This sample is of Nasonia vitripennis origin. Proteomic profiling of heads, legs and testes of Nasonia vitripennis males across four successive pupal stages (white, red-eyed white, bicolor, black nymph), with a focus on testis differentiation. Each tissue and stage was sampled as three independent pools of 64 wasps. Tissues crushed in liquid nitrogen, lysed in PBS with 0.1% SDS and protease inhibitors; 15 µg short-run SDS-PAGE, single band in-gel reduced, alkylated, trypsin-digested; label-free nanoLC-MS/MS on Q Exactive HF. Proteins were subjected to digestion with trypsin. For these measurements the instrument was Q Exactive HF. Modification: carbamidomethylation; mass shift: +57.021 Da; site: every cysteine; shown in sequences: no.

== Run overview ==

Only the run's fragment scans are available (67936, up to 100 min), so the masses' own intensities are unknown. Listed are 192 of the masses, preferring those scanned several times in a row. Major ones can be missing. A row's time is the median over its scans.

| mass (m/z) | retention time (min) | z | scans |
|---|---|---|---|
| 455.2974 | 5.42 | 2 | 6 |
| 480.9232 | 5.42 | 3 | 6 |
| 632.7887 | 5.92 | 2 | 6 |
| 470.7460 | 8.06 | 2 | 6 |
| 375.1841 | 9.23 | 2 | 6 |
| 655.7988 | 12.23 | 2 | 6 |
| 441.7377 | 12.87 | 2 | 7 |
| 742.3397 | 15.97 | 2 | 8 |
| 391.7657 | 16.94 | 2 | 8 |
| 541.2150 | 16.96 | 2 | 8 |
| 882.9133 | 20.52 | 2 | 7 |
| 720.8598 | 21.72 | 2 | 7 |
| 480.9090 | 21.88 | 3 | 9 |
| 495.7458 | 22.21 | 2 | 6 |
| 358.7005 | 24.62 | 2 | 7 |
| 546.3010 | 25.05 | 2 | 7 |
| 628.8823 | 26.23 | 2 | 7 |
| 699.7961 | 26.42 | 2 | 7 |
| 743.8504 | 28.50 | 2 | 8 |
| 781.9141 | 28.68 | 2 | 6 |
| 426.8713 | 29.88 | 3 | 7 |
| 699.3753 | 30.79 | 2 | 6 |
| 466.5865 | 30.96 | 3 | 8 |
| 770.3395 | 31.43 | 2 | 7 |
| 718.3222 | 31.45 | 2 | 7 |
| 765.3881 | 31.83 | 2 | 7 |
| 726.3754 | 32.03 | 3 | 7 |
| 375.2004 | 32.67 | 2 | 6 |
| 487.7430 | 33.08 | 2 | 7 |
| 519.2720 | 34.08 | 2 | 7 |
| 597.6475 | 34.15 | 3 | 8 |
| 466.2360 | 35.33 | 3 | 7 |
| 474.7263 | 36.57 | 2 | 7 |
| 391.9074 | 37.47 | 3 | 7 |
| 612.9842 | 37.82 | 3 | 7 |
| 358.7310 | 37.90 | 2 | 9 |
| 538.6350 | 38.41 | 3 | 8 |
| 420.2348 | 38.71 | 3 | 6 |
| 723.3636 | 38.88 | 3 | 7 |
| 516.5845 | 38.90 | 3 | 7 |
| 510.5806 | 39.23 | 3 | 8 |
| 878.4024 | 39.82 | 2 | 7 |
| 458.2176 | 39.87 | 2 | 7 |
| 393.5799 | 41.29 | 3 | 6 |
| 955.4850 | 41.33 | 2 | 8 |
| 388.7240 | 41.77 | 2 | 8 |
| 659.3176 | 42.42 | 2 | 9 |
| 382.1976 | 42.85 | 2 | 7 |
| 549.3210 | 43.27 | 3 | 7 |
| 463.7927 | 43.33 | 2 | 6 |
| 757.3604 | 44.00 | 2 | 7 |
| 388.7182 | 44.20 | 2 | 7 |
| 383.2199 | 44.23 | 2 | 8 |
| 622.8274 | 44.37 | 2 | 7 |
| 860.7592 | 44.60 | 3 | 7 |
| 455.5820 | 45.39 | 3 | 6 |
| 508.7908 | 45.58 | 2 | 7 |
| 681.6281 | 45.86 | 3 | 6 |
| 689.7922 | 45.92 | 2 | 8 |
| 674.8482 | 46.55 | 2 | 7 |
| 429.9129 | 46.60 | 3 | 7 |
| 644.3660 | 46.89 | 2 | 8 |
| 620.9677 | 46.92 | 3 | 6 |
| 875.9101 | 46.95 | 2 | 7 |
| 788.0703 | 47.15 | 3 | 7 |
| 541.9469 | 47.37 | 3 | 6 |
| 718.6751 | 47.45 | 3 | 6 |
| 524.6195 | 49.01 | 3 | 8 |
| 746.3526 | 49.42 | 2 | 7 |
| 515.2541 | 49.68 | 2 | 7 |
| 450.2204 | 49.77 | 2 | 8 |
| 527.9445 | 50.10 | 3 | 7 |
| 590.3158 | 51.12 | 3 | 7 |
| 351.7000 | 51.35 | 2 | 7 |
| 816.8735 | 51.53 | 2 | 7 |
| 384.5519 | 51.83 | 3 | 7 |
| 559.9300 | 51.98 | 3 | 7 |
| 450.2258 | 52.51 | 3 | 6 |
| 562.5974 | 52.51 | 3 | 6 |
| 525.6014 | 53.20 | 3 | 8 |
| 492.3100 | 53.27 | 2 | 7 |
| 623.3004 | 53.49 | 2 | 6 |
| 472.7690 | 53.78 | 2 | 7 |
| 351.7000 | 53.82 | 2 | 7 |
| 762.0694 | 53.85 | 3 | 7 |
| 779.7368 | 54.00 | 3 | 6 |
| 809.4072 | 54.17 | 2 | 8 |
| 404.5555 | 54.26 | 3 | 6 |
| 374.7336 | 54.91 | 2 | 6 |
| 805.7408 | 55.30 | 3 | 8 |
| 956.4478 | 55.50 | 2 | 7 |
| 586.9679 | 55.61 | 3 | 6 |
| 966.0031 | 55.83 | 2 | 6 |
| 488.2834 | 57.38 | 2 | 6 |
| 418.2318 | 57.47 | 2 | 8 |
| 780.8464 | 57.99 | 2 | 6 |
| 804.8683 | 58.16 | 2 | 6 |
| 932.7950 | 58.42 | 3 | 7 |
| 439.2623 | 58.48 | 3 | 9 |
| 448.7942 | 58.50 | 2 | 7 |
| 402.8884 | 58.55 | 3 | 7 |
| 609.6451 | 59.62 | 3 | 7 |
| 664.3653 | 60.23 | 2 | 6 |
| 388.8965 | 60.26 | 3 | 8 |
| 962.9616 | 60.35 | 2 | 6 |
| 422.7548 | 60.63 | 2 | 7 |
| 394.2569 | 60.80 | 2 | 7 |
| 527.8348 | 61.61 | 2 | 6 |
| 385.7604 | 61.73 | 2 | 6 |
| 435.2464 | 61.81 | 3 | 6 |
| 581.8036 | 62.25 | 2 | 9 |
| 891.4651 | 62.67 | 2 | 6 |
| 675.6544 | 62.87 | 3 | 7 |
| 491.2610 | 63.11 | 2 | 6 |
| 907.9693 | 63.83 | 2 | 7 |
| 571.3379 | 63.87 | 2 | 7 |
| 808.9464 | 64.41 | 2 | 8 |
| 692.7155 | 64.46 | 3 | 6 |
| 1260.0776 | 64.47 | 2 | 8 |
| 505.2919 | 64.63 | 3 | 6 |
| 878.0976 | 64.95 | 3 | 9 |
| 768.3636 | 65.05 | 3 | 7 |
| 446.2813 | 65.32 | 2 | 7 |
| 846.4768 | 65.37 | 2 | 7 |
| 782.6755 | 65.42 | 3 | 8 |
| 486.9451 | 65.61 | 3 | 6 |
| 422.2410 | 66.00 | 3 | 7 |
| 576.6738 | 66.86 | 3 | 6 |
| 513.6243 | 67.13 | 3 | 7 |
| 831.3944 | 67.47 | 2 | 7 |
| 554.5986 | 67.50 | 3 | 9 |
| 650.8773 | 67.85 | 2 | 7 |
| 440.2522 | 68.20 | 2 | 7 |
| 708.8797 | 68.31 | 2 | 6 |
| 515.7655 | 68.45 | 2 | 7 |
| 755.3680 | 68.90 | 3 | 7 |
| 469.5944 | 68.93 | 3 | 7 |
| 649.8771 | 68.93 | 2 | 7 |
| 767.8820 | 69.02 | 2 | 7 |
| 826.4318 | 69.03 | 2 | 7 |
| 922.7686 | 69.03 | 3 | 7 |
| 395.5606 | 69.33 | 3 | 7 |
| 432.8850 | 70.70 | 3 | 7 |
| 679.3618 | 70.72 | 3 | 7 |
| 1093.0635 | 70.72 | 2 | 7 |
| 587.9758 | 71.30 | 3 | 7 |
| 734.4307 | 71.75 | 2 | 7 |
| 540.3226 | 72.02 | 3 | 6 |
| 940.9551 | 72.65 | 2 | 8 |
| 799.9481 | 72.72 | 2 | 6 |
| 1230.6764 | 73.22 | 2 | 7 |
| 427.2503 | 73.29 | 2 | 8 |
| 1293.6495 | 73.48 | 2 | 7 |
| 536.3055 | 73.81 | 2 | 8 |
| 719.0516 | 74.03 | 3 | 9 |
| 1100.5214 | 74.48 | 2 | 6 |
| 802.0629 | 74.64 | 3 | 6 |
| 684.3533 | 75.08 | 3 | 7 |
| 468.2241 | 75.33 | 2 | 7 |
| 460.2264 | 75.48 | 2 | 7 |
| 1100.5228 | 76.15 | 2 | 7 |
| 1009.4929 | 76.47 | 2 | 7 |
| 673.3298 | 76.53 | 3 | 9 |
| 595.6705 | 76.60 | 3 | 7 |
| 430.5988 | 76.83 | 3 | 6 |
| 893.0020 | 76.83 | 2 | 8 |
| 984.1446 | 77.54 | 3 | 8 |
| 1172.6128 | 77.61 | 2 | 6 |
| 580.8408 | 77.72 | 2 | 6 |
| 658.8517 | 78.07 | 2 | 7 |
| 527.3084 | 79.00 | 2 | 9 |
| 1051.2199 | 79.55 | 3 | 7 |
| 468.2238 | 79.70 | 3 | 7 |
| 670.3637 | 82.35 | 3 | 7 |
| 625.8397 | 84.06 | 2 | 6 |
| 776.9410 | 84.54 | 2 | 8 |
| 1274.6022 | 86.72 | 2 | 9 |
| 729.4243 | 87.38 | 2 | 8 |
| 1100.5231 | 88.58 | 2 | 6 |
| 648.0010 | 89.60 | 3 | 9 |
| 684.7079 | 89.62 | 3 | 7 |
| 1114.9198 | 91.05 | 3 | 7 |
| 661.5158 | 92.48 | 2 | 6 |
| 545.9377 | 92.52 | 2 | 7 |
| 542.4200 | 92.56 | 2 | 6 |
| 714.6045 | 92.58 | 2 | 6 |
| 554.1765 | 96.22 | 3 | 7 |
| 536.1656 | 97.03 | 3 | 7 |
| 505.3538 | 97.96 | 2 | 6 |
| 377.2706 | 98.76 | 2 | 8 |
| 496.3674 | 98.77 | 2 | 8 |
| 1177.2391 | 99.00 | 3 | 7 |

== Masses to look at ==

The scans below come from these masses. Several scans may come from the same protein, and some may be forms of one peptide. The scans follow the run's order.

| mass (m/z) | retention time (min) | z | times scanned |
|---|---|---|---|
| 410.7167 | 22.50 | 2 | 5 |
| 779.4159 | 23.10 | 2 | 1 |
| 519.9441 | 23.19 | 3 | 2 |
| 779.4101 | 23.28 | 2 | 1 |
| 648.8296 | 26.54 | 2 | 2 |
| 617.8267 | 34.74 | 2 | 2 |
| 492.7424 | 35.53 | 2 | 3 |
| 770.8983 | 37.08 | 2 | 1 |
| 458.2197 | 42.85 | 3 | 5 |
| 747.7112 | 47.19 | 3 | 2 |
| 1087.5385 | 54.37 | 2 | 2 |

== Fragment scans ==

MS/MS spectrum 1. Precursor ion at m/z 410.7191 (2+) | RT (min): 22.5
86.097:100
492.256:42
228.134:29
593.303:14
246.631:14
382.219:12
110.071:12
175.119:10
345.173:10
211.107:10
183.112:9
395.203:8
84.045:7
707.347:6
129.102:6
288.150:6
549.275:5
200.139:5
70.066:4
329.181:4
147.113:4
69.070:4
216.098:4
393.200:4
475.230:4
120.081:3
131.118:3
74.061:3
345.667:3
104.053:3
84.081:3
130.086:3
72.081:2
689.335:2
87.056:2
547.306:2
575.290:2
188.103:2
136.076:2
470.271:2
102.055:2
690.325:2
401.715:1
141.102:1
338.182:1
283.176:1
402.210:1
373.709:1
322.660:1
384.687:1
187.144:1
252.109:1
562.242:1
Identified fragments: 86.097 -> imm. L/I | 492.256 -> y4 | 228.134 -> b2 | 593.303 -> y5 | 246.631 -> y4 2+ | 175.119 -> y1 | 345.173 -> y6-H2O 2+ | 211.107 -> b2-NH3 | 395.203 -> y3 | 707.347 -> y6 | 288.150 -> y5-H2O 2+ | 200.139 -> a2 | 70.066 -> imm. P | 329.181 -> b3 | 216.098 -> internal-NT | 475.230 -> y4-NH3 | 74.061 -> imm. T | 345.667 -> y6-NH3 2+ | 689.335 -> y6-H2O | 87.056 -> imm. N | 575.290 -> y5-H2O | 188.103 -> internal-NT-CO | 136.076 -> imm. Y | 690.325 -> y6-NH3 | 401.715 -> p-H2O 2+ | 338.182 -> y2
Matches:
  INTPGYR (99%)

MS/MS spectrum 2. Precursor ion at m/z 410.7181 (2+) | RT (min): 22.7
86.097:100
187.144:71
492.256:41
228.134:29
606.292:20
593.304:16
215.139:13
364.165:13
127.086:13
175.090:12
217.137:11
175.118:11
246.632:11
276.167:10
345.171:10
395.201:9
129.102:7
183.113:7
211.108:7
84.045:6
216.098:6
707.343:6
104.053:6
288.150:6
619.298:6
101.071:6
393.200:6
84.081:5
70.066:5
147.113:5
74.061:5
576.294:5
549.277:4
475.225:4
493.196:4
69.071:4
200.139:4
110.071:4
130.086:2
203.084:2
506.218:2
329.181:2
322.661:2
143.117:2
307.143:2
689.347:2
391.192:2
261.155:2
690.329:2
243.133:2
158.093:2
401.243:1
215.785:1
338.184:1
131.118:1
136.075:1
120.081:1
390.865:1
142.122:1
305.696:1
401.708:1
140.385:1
The same precursor as scan 1 and at about the same time. Shared peaks include scan 1's b3, y1, y2, y3, y4, y4 2+, y5 and y6.
Identified fragments: 86.097 -> imm. L/I | 492.256 -> y4 | 228.134 -> b2 | 593.304 -> y5 | 175.118 -> y1 | 246.632 -> y4 2+ | 345.171 -> y6-H2O 2+ | 395.201 -> y3 | 211.108 -> b2-NH3 | 216.098 -> internal-NT | 707.343 -> y6 | 288.150 -> y5-H2O 2+ | 70.066 -> imm. P | 74.061 -> imm. T | 475.225 -> y4-NH3 | 200.139 -> a2 | 329.181 -> b3 | 158.093 -> y1-NH3 | 338.184 -> y2 | 136.075 -> imm. Y
Matches:
  INTPGYR (99%)

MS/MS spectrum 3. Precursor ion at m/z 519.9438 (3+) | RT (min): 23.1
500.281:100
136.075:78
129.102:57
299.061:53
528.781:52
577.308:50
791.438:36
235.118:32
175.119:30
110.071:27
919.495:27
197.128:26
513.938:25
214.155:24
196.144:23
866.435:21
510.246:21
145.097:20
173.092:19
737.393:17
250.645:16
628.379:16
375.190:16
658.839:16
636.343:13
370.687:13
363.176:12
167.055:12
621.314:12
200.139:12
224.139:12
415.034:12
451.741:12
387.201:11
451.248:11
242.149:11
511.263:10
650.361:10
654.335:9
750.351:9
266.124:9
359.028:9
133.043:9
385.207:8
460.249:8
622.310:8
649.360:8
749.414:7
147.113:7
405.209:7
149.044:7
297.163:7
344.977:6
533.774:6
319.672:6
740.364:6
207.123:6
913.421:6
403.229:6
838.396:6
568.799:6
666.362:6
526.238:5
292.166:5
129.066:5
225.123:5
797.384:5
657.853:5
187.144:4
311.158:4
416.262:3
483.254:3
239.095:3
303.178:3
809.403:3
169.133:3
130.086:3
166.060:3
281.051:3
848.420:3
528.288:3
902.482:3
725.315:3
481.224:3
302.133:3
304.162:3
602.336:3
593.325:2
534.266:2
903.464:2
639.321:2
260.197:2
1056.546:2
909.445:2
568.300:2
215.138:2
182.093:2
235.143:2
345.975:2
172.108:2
Identified fragments: 500.281 -> y4 | 136.075 -> imm. Y | 528.781 -> y8 2+ | 577.308 -> y9 2+ | 791.438 -> y6 | 235.118 -> internal-PH | 175.119 -> y1 | 110.071 -> imm. H | 919.495 -> y7 | 197.128 -> internal-PV | 513.938 -> p-H2O 3+ | 214.155 -> a2 | 250.645 -> y4 2+ | 628.379 -> y5 | 375.190 -> b6-H2O 2+ | 658.839 -> y10 2+ | 363.176 -> internal-PHQ | 621.314 -> b5-H2O | 224.139 -> b2-H2O | 451.741 -> y7-NH3 2+ | 387.201 -> b3-H2O | 451.248 -> y7-H2O 2+ | 242.149 -> b2 | 511.263 -> internal-LYPH | 654.335 -> internal-PHQYK | 750.351 -> b6-NH3 | 266.124 -> internal-HQ | 385.207 -> y9 3+ | 460.249 -> y7 2+ | 405.209 -> b3 | 207.123 -> internal-PH-CO | 913.421 -> b7-NH3 | 403.229 -> y3 | 568.799 -> y9-NH3 2+ | 526.238 -> internal-YPHQ | 292.166 -> internal-YK | 225.123 -> b2-NH3 | 311.158 -> b5-H2O 2+ | 483.254 -> y4-NH3 | 169.133 -> internal-PV-CO | 304.162 -> y2 | 639.321 -> b5 | 1056.546 -> y8 | 568.300 -> y9-H2O 2+
Matches:
  QLYPHQYKPVER (99%)

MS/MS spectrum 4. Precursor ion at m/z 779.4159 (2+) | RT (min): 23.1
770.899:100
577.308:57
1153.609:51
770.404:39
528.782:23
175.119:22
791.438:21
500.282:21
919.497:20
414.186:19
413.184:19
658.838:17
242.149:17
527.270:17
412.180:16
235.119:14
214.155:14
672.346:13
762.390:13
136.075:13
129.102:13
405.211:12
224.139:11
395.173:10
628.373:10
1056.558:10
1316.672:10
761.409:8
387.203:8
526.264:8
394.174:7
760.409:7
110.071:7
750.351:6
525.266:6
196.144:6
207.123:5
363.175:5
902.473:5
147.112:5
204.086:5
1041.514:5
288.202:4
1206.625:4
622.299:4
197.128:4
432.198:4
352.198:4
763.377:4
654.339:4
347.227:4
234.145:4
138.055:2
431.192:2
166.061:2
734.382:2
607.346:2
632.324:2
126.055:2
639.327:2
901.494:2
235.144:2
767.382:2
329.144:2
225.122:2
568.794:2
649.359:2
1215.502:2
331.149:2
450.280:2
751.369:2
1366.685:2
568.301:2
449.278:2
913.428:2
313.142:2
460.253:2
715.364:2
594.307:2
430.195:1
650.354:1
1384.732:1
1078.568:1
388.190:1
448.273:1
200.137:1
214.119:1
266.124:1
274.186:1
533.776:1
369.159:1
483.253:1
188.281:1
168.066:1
Same neutral mass as scan 3, in a different charge state and at about the same time. Recurring here: that scan's y5, y6, y7, y7 2+, y8, y8 2+, y9 2+ and y10 2+.
Identified fragments: 770.899 -> p-NH3 2+ | 577.308 -> y9 2+ | 1153.609 -> y9 | 770.404 -> p-H2O 2+ | 528.782 -> y8 2+ | 175.119 -> y1 | 791.438 -> y6 | 500.282 -> y4 | 919.497 -> y7 | 658.838 -> y10 2+ | 242.149 -> b2 | 235.119 -> internal-PH | 214.155 -> a2 | 136.075 -> imm. Y | 405.211 -> b3 | 224.139 -> b2-H2O | 628.373 -> y5 | 1056.558 -> y8 | 1316.672 -> y10 | 387.203 -> b3-H2O | 110.071 -> imm. H | 750.351 -> b6-NH3 | 207.123 -> internal-PH-CO | 363.175 -> internal-PHQ | 902.473 -> y7-NH3 | 1041.514 -> b8-NH3 | 622.299 -> b5-NH3 | 197.128 -> internal-PV | 639.327 -> b5 | 901.494 -> y7-H2O | 767.382 -> b6 | 225.122 -> b2-NH3 | 568.794 -> y9-NH3 2+ | 1366.685 -> b11-NH3 | 568.301 -> y9-H2O 2+ | 460.253 -> y7 2+ | 388.190 -> b3-NH3 | 266.124 -> internal-HQ | 483.253 -> y4-NH3
Matches:
  QLYPHQYKPVER (99%)

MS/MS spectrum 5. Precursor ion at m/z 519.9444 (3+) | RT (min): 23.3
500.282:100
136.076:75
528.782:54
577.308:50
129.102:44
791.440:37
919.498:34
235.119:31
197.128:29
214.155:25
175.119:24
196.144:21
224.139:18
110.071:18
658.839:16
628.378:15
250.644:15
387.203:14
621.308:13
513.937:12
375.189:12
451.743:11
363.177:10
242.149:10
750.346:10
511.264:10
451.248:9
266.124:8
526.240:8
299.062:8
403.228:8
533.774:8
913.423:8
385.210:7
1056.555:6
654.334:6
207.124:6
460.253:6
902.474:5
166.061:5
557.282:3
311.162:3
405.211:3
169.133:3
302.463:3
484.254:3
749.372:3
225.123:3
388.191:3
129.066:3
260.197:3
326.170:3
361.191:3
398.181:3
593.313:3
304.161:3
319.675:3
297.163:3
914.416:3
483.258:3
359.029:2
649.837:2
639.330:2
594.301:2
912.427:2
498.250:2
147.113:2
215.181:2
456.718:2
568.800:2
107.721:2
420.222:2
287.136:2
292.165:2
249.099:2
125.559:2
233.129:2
The same precursor as scan 3 and at about the same time. The peaks in common include scan 3's y6, y7, y7 2+, y8, y8 2+, y9 2+, y9 3+ and y10 2+.
Identified fragments: 500.282 -> y4 | 136.076 -> imm. Y | 528.782 -> y8 2+ | 577.308 -> y9 2+ | 791.440 -> y6 | 919.498 -> y7 | 235.119 -> internal-PH | 197.128 -> internal-PV | 214.155 -> a2 | 175.119 -> y1 | 224.139 -> b2-H2O | 110.071 -> imm. H | 658.839 -> y10 2+ | 628.378 -> y5 | 250.644 -> y4 2+ | 387.203 -> b3-H2O | 621.308 -> b5-H2O | 513.937 -> p-H2O 3+ | 375.189 -> b6-H2O 2+ | 451.743 -> y7-NH3 2+ | 363.177 -> internal-PHQ | 242.149 -> b2 | 511.264 -> internal-LYPH | 451.248 -> y7-H2O 2+ | 266.124 -> internal-HQ | 526.240 -> internal-YPHQ | 403.228 -> y3 | 913.423 -> b7-NH3 | 385.210 -> y9 3+ | 1056.555 -> y8 | 654.334 -> internal-PHQYK | 207.124 -> internal-PH-CO | 460.253 -> y7 2+ | 902.474 -> y7-NH3 | 557.282 -> internal-HQYK | 311.162 -> b5-H2O 2+ | 405.211 -> b3 | 169.133 -> internal-PV-CO | 484.254 -> b4-H2O | 749.372 -> b6-H2O | 225.123 -> b2-NH3 | 388.191 -> b3-NH3 | 326.170 -> internal-PVE | 398.181 -> internal-YPH | 304.161 -> y2 | 483.258 -> y4-NH3 | 649.837 -> y10-H2O 2+ | 639.330 -> b5 | 912.427 -> b7-H2O | 456.718 -> b7-H2O 2+ | 568.800 -> y9-NH3 2+ | 420.222 -> internal-QYK | 287.136 -> y2-NH3 | 292.165 -> internal-YK
Matches:
  QLYPHQYKPVER (99%)

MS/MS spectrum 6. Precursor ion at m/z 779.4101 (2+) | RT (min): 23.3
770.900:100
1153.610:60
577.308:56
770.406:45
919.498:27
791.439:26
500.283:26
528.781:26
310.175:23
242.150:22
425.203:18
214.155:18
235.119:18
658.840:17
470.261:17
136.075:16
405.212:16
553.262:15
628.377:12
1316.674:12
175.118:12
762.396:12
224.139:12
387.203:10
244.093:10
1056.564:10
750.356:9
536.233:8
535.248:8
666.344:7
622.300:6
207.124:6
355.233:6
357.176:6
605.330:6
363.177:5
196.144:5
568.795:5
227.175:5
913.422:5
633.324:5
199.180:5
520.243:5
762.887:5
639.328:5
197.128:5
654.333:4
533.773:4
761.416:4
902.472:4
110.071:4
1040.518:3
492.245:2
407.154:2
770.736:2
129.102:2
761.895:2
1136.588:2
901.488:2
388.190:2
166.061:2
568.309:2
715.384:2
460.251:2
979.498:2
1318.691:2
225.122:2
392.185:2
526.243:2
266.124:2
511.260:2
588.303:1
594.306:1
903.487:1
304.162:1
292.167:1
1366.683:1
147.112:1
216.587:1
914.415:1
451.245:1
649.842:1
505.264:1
The same neutral mass as scan 3, at another charge and at about the same time. Recurring here: that scan's y5, y6, y7, y7 2+, y8, y8 2+, y9 2+ and y10 2+.
Identified fragments: 770.900 -> p-NH3 2+ | 1153.610 -> y9 | 577.308 -> y9 2+ | 770.406 -> p-H2O 2+ | 919.498 -> y7 | 791.439 -> y6 | 500.283 -> y4 | 528.781 -> y8 2+ | 242.150 -> b2 | 214.155 -> a2 | 235.119 -> internal-PH | 658.840 -> y10 2+ | 136.075 -> imm. Y | 405.212 -> b3 | 628.377 -> y5 | 1316.674 -> y10 | 175.118 -> y1 | 224.139 -> b2-H2O | 387.203 -> b3-H2O | 1056.564 -> y8 | 750.356 -> b6-NH3 | 622.300 -> b5-NH3 | 207.124 -> internal-PH-CO | 363.177 -> internal-PHQ | 568.795 -> y9-NH3 2+ | 913.422 -> b7-NH3 | 639.328 -> b5 | 197.128 -> internal-PV | 654.333 -> internal-PHQYK | 902.472 -> y7-NH3 | 110.071 -> imm. H | 1136.588 -> y9-NH3 | 901.488 -> y7-H2O | 388.190 -> b3-NH3 | 715.384 -> y11 2+ | 460.251 -> y7 2+ | 225.122 -> b2-NH3 | 526.243 -> internal-YPHQ | 266.124 -> internal-HQ | 304.162 -> y2 | 292.167 -> internal-YK | 1366.683 -> b11-NH3 | 451.245 -> y7-H2O 2+
Matches:
  QLYPHQYKPVER (99%)

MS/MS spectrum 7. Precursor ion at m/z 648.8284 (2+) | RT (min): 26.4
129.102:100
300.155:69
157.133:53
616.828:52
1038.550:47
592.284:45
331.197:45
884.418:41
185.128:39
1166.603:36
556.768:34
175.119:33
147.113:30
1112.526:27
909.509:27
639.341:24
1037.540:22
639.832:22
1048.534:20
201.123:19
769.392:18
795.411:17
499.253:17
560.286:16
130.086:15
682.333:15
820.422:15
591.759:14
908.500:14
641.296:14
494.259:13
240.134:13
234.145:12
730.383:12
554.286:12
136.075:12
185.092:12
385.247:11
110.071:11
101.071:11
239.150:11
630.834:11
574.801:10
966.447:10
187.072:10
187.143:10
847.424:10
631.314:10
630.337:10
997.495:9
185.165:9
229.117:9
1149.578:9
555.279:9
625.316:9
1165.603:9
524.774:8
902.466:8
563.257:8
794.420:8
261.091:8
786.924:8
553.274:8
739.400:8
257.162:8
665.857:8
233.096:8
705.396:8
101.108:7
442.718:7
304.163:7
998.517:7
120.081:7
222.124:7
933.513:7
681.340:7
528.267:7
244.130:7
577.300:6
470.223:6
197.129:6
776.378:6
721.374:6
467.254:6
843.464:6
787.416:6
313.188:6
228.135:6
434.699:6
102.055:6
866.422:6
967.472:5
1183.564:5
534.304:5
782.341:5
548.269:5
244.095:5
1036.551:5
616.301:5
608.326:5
Identified fragments: 129.102 -> y1-H2O | 300.155 -> b3 | 157.133 -> a2 | 616.828 -> p-CH4SO 2+ | 592.284 -> y10 2+ | 331.197 -> y3 | 884.418 -> y7 | 185.128 -> b2 | 556.768 -> y9 2+ | 147.113 -> y1 | 1112.526 -> y9 | 639.341 -> b6-NH3 | 1048.534 -> y9-CH4SO | 769.392 -> y6 | 499.253 -> y8 2+ | 560.286 -> y10-CH4SO 2+ | 130.086 -> y1-NH3 | 820.422 -> y7-CH4SO | 641.296 -> y5 | 494.259 -> y4 | 234.145 -> y2 | 136.075 -> imm. Y | 997.495 -> y8 | 902.466 -> b8-CH4SO | 739.400 -> b7-CH4SO | 705.396 -> y6-CH4SO | 101.108 -> imm. K | 528.267 -> b5 | 577.300 -> y5-CH4SO | 467.254 -> y8-CH4SO 2+ | 313.188 -> y3-H2O | 1183.564 -> y10
Matches:
  LADIDKM[Oxidation]YPSK (99%)
Probable co-eluting peptide: EAGEGLIAAGNHR, 2+, precursor 647.83. Ions: 175.119 -> y1 | 625.316 -> y6 | 908.500 -> y9 | 1037.540 -> y10 | 1165.603 -> y12

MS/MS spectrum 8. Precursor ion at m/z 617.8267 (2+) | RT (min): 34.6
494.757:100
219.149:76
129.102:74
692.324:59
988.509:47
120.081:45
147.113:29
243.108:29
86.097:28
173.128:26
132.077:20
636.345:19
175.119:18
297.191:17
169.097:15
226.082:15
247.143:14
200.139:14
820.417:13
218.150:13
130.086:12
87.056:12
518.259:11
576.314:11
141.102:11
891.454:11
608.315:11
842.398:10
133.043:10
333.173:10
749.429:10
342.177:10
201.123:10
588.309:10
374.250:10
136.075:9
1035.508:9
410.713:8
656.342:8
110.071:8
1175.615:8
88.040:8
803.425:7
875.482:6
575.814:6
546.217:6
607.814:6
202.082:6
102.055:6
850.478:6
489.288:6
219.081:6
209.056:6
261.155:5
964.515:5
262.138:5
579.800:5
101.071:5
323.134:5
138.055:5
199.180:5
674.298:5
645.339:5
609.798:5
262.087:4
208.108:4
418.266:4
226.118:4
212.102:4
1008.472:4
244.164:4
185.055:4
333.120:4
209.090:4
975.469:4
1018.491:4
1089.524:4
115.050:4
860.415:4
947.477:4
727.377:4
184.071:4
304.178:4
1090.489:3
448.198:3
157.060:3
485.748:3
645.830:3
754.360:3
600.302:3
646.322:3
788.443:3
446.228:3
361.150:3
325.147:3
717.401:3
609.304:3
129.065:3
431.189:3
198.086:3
Identified fragments: 494.757 -> y9 2+ | 219.149 -> a2 | 129.102 -> y1-H2O | 692.324 -> y6 | 988.509 -> y9 | 120.081 -> imm. F | 147.113 -> y1 | 297.191 -> internal-PAK | 247.143 -> b2 | 820.417 -> y7 | 130.086 -> y1-NH3 | 891.454 -> y8 | 333.173 -> y3 | 410.713 -> y7 2+ | 656.342 -> internal-PAKPFD | 88.040 -> imm. D | 546.217 -> internal-PFDAD | 262.138 -> y2 | 448.198 -> y4 | 485.748 -> y9-H2O 2+ | 446.228 -> y8 2+ | 609.304 -> p-NH3 2+ | 431.189 -> internal-PFDA
Matches:
  FVPAKPFDADK (99%)
Probable co-eluting peptide: NQVAM[Oxidation]NPNNTIFDAKR, 3+, precursor 616.97. Ions: 175.119 -> y1 | 243.108 -> b2 | 342.177 -> b3 | 374.250 -> y3 | 636.345 -> y5 | 749.429 -> y6 | 850.478 -> y7 | 964.515 -> y8 | 1175.615 -> y10

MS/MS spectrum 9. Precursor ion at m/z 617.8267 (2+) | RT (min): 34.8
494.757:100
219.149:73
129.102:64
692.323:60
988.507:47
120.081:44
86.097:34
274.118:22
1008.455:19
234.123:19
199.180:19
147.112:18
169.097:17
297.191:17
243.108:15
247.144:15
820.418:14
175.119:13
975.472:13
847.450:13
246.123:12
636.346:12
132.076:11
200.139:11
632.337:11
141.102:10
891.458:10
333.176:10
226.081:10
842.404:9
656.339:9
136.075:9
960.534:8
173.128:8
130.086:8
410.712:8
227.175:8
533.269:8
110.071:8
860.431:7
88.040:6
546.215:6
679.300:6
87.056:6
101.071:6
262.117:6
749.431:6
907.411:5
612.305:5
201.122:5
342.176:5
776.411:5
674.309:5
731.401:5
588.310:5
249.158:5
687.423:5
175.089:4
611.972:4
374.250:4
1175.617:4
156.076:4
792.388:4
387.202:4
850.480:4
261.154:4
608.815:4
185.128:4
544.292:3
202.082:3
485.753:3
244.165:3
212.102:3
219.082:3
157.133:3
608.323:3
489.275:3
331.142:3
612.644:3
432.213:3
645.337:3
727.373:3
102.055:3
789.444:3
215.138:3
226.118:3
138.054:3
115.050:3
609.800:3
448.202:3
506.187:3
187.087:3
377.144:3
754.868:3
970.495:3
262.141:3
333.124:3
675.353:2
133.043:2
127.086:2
Same precursor as scan 8 and at about the same time. Recurring here: scan 8's y3, y4, y6, y7, y7 2+, y8, y9 and y9 2+.
Identified fragments: 494.757 -> y9 2+ | 219.149 -> a2 | 129.102 -> y1-H2O | 692.323 -> y6 | 988.507 -> y9 | 120.081 -> imm. F | 147.112 -> y1 | 169.097 -> internal-PA | 297.191 -> internal-PAK | 247.144 -> b2 | 820.418 -> y7 | 200.139 -> internal-AK | 141.102 -> internal-PA-CO | 891.458 -> y8 | 333.176 -> y3 | 656.339 -> internal-PAKPFD | 130.086 -> y1-NH3 | 410.712 -> y7 2+ | 88.040 -> imm. D | 546.215 -> internal-PFDAD | 674.309 -> y6-H2O | 608.815 -> p-H2O 2+ | 544.292 -> y10 2+ | 485.753 -> y9-H2O 2+ | 448.202 -> y4 | 970.495 -> y9-H2O | 262.141 -> y2
Matches:
  FVPAKPFDADK (99%)
Probable co-eluting peptide: NQVAM[Oxidation]NPNNTIFDAKR, 3+, precursor 616.97. Ions: 175.119 -> y1 | 243.108 -> b2 | 342.176 -> b3 | 374.250 -> y3 | 489.275 -> y4 | 636.346 -> y5 | 749.431 -> y6 | 850.480 -> y7 | 1175.617 -> y10

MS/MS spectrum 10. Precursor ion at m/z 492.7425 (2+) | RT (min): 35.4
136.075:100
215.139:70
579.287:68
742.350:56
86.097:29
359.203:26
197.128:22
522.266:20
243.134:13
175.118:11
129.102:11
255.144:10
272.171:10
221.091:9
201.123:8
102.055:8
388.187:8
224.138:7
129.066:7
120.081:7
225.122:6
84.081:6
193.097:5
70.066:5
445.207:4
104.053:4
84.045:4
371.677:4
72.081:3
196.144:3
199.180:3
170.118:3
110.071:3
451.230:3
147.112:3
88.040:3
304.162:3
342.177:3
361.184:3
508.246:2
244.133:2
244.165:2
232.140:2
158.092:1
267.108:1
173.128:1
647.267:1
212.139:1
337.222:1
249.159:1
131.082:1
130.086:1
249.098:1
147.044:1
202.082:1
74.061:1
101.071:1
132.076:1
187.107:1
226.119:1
Identified fragments: 136.075 -> imm. Y | 215.139 -> a2 | 579.287 -> y5 | 742.350 -> y6 | 86.097 -> imm. L/I | 359.203 -> y3 | 522.266 -> y4 | 243.134 -> b2 | 175.118 -> y1 | 255.144 -> y2-NH3 | 272.171 -> y2 | 221.091 -> internal-YG | 102.055 -> a1 | 388.187 -> b3-H2O | 225.122 -> b2-H2O | 193.097 -> internal-YG-CO | 70.066 -> imm. P | 445.207 -> b4-H2O | 84.045 -> imm. E-H2O | 371.677 -> y6 2+ | 342.177 -> y3-NH3 | 158.092 -> y1-NH3
Matches:
  EIYGYSPR (99%)

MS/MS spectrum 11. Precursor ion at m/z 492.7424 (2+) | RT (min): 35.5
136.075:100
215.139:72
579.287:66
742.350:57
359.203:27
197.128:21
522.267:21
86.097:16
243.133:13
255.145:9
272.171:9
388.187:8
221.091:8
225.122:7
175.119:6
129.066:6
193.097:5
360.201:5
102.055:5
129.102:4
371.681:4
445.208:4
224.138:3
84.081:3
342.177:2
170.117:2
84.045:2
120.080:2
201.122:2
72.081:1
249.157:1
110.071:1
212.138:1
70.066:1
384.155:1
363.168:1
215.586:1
The same precursor as scan 10 and at about the same time. Recurring here: that scan's b2, y1, y2, y3, y4, y5, y6 and y6 2+.
Identified fragments: 136.075 -> imm. Y | 215.139 -> a2 | 579.287 -> y5 | 742.350 -> y6 | 359.203 -> y3 | 522.267 -> y4 | 86.097 -> imm. L/I | 243.133 -> b2 | 255.145 -> y2-NH3 | 272.171 -> y2 | 388.187 -> b3-H2O | 221.091 -> internal-YG | 225.122 -> b2-H2O | 175.119 -> y1 | 193.097 -> internal-YG-CO | 102.055 -> a1 | 371.681 -> y6 2+ | 445.208 -> b4-H2O | 342.177 -> y3-NH3 | 84.045 -> imm. E-H2O | 70.066 -> imm. P | 384.155 -> internal-YGY | 363.168 -> y6-NH3 2+
Matches:
  EIYGYSPR (99%)

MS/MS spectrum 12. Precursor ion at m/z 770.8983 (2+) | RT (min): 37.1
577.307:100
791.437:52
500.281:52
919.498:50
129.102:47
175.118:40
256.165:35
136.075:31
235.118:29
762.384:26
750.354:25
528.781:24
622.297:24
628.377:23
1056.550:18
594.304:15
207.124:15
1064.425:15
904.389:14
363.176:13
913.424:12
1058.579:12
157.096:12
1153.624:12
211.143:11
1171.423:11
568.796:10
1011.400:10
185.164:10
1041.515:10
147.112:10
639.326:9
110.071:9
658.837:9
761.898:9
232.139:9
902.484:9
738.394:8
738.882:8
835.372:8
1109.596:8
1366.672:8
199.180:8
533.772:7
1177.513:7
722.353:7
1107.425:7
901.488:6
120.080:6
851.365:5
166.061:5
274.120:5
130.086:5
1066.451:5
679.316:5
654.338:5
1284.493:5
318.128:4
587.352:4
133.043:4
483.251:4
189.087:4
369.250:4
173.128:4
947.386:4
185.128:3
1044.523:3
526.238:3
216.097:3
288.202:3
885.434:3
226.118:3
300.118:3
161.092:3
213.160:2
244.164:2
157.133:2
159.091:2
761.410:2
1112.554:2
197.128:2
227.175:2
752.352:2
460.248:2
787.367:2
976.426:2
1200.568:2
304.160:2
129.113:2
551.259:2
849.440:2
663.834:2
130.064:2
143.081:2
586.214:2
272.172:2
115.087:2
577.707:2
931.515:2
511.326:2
Relative to scan 6, the neutral mass is about 17.02 Da lighter. The peaks in common include that scan's y5, y6, y7, y7 2+, y8, y8 2+, y9 2+ and y10 2+. Shifted by that mass: scan 6's b5 to 622.297.
Identified fragments: 577.307 -> y9 2+ | 791.437 -> y6 | 500.281 -> y4 | 919.498 -> y7 | 175.118 -> y1 | 136.075 -> imm. Y | 235.118 -> internal-PH | 762.384 -> p-NH3 2+ | 750.354 -> b6 | 528.781 -> y8 2+ | 622.297 -> b5 | 628.377 -> y5 | 1056.550 -> y8 | 594.304 -> a5 | 207.124 -> internal-PH-CO | 363.176 -> internal-PHQ | 913.424 -> b7 | 568.796 -> y9-NH3 2+ | 1041.515 -> b8 | 110.071 -> imm. H | 658.837 -> y10 2+ | 761.898 -> p-H2O 2+ | 1366.672 -> b11 | 901.488 -> y7-H2O | 654.338 -> internal-PHQYK | 483.251 -> y4-NH3 | 526.238 -> internal-YPHQ | 197.128 -> a2 | 460.248 -> y7 2+ | 304.160 -> y2 | 129.113 -> imm. R
Matches:
  [Gln->pyro-Glu]-QLYPHQYKPVER (99%)

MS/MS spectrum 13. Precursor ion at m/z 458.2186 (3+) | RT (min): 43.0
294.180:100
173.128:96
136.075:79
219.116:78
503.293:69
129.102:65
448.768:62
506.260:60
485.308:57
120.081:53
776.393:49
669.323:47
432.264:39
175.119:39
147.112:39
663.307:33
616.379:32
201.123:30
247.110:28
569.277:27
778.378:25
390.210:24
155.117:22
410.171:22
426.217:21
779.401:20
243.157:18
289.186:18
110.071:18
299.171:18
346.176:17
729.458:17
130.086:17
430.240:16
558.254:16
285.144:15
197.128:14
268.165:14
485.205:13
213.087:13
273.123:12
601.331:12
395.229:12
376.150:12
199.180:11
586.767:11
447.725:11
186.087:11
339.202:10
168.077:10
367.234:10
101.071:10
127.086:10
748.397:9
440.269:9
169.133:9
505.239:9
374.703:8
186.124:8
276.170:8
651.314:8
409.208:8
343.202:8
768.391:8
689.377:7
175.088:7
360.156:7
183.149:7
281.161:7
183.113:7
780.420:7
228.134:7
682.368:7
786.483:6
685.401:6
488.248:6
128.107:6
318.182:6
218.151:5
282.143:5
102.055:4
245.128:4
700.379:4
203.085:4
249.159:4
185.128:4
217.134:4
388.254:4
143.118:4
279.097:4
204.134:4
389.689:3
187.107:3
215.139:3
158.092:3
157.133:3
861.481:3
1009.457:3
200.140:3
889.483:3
Identified fragments: 173.128 -> a2 | 136.075 -> imm. Y | 175.119 -> y1 | 201.123 -> b2 | 569.277 -> y5 | 390.210 -> y7 2+ | 779.401 -> y7 | 110.071 -> imm. H | 346.176 -> b3-H2O | 285.144 -> y5 2+ | 273.123 -> y2-NH3 | 586.767 -> y10 2+ | 447.725 -> y8 2+ | 505.239 -> y9 2+ | 183.113 -> b2-H2O | 682.368 -> y6 | 158.092 -> y1-NH3 | 1009.457 -> y9
Matches:
  SIYDDPIHAADR (90%)
Probable co-eluting peptide: FTREEIIPVAAK, 3+, precursor 458.60. Ions: 147.112 -> y1 | 218.151 -> y2 | 289.186 -> y3 | 388.254 -> y4 | 485.308 -> y5 | 663.307 -> b5 | 776.393 -> b6

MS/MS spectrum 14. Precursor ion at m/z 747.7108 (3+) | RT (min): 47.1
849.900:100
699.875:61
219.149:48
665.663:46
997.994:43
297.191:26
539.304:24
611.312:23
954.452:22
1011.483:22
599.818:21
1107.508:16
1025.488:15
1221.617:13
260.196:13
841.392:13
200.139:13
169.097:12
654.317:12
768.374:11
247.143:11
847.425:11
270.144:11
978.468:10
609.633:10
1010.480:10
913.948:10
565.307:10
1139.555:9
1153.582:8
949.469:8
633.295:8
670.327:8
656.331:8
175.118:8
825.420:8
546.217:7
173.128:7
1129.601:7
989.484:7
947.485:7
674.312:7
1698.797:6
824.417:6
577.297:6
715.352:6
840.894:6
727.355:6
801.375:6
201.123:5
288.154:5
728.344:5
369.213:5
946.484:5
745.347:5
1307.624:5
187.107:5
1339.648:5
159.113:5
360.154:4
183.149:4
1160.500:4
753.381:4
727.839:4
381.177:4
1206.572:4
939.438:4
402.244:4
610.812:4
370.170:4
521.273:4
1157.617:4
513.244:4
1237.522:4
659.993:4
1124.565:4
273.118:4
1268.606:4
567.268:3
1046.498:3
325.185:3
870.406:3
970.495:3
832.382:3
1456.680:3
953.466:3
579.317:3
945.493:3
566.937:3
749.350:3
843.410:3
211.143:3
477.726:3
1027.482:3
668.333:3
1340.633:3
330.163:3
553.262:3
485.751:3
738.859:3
Relative to scan 8, this peptide measures about 1006.47 Da heavier. Recurring here: that scan's b2. Shifted by that mass, divided by the ion's charge: that scan's y1 to 1153.582 (y9 here), y2 to 1268.606 (y10 here), y3 to 1339.648 (y11 here), y6 to 1698.797 (y14 here), y7 2+ to 913.948 (y15 2+ here).
Identified fragments: 849.900 -> y14 2+ | 219.149 -> a2 | 665.663 -> y17 3+ | 997.994 -> y17 2+ | 297.191 -> internal-PAK | 539.304 -> y4 | 954.452 -> y7 | 599.818 -> b11-H2O 2+ | 1025.488 -> y8 | 841.392 -> y14-NH3 2+ | 200.139 -> internal-AK | 169.097 -> internal-PA | 768.374 -> y6 | 247.143 -> b2 | 913.948 -> y15 2+ | 1153.582 -> y9 | 949.469 -> y16 2+ | 670.327 -> y11 2+ | 175.118 -> y1 | 546.217 -> internal-PFDAD | 989.484 -> y17-NH3 2+ | 674.312 -> internal-PFDADK | 1698.797 -> y14 | 577.297 -> y9 2+ | 840.894 -> y14-H2O 2+ | 801.375 -> y13 2+ | 728.344 -> y12 2+ isotope | 1339.648 -> y11 | 360.154 -> internal-PFD | 727.839 -> y12 2+ | 402.244 -> y3 | 513.244 -> y8 2+ | 1268.606 -> y10 | 477.726 -> y7 2+
Matches:
  FVPAKPFDADKAWNDHLNR (99%)
Probable co-eluting peptide: ASNPLGEAVTTASM[Oxidation]K, 2+, precursor 746.87. Ions: 273.118 -> b3 | 370.170 -> b4 | 381.177 -> y3 | 553.262 -> y5 | 753.381 -> y7 | 824.417 -> y8 | 1010.480 -> y10

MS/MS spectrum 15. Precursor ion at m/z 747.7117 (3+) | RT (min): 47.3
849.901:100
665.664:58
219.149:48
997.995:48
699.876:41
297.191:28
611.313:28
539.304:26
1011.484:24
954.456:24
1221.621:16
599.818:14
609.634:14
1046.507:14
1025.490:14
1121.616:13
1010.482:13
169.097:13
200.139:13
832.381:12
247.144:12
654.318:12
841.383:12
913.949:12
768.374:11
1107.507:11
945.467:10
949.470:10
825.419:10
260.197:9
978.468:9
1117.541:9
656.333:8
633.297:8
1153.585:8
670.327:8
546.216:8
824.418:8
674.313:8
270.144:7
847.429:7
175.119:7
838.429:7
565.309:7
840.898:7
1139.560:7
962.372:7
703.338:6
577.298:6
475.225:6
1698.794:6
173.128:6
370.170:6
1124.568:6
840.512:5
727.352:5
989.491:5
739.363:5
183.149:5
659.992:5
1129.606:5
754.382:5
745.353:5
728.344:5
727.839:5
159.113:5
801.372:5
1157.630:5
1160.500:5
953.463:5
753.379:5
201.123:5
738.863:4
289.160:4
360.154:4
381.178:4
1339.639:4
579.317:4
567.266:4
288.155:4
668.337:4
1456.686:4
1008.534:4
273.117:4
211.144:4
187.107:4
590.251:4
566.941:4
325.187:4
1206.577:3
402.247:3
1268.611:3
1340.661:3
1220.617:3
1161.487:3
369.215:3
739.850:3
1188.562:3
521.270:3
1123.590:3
Same precursor as scan 14 and at about the same time. The peaks in common include that scan's y12 2+, y13 2+, y14, y14 2+, y15 2+, y16 2+, y17 2+ and y17 3+.
Identified fragments: 849.901 -> y14 2+ | 665.664 -> y17 3+ | 219.149 -> a2 | 997.995 -> y17 2+ | 297.191 -> internal-PAK | 539.304 -> y4 | 954.456 -> y7 | 599.818 -> b11-H2O 2+ | 1025.490 -> y8 | 247.144 -> b2 | 841.383 -> y14-NH3 2+ | 913.949 -> y15 2+ | 768.374 -> y6 | 949.470 -> y16 2+ | 1153.585 -> y9 | 670.327 -> y11 2+ | 546.216 -> internal-PFDAD | 674.313 -> internal-PFDADK | 175.119 -> y1 | 840.898 -> y14-H2O 2+ | 577.298 -> y9 2+ | 1698.794 -> y14 | 728.344 -> y12 2+ isotope | 727.839 -> y12 2+ | 801.372 -> y13 2+ | 289.160 -> y2 | 360.154 -> internal-PFD | 1339.639 -> y11 | 402.247 -> y3 | 1268.611 -> y10
Matches:
  FVPAKPFDADKAWNDHLNR (99%)
Probable co-eluting peptide: ASNPLGEAVTTASM[Oxidation]K, 2+, precursor 746.87. Ions: 273.117 -> b3 | 370.170 -> b4 | 381.178 -> y3 | 753.379 -> y7 | 824.418 -> y8 | 953.463 -> y9 | 1010.482 -> y10 | 1220.617 -> y12

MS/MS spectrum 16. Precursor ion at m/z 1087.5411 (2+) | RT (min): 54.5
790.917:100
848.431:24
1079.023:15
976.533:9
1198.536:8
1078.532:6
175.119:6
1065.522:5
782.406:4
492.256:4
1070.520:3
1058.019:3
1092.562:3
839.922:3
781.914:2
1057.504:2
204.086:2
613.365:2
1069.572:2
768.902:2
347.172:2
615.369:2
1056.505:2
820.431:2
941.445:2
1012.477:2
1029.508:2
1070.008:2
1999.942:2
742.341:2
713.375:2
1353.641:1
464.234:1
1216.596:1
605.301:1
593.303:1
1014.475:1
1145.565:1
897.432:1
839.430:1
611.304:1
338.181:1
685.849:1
Against scan 13, the neutral mass is about 801.43 Da heavier. Shared peaks include that scan's y1. Moved by the same mass, divided by the ion's charge: that scan's y5 2+ to 685.849 (y12 2+ here), y7 2+ to 790.917 (y14 2+ here), y8 2+ to 848.431 (y15 2+ here).
Identified fragments: 790.917 -> y14 2+ | 848.431 -> y15 2+ | 1079.023 -> p-NH3 2+ | 976.533 -> y8 | 1198.536 -> b11 | 1078.532 -> p-H2O 2+ | 175.119 -> y1 | 782.406 -> y14-NH3 2+ | 492.256 -> y4 | 839.922 -> y15-NH3 2+ | 781.914 -> y14-H2O 2+ | 820.431 -> y7 | 1012.477 -> b9 | 1999.942 -> b18 | 1216.596 -> y11-NH3 | 605.301 -> internal-PIHAAD | 593.303 -> y5 | 1145.565 -> y10-NH3 | 897.432 -> y16-NH3 2+ | 839.430 -> y15-H2O 2+ | 338.181 -> y2 | 685.849 -> y12 2+
Matches:
  SIYDDPIHAADRINTPGYR (90%)

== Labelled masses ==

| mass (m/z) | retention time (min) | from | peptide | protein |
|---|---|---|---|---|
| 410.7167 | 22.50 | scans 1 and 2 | INTPGYR | Myofilin (A0A7M7H4W4) |
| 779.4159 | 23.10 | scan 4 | QLYPHQYKPVER | Myofilin (A0A7M7H4W4) |
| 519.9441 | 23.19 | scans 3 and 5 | QLYPHQYKPVER | Myofilin (A0A7M7H4W4) |
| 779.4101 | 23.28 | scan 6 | QLYPHQYKPVER | Myofilin (A0A7M7H4W4) |
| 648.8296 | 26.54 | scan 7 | LADIDKM[Oxidation]YPSK | Myofilin (A0A7M7H4W4) |
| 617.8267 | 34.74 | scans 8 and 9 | FVPAKPFDADK | Myofilin (A0A7M7H4W4) |
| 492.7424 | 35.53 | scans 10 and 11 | EIYGYSPR | Myofilin (A0A7M7H4W4) |
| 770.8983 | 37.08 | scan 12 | [Gln->pyro-Glu]-QLYPHQYKPVER | Myofilin (A0A7M7H4W4) |
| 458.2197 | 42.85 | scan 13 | SIYDDPIHAADR | Myofilin (A0A7M7H4W4) |
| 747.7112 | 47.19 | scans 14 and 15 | FVPAKPFDADKAWNDHLNR | Myofilin (A0A7M7H4W4) |
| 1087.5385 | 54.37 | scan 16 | SIYDDPIHAADRINTPGYR | Myofilin (A0A7M7H4W4) |

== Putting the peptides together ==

- Scans 1, 2, 3, 4, 5, 6, 7, 8, 9, 10, 11, 12, 13, 14, 15 and 16: 8 peptides of Myofilin (100120906, A0A7M7H4W4). These scans cover residues 68-86 and 93-142 of its 276 residues.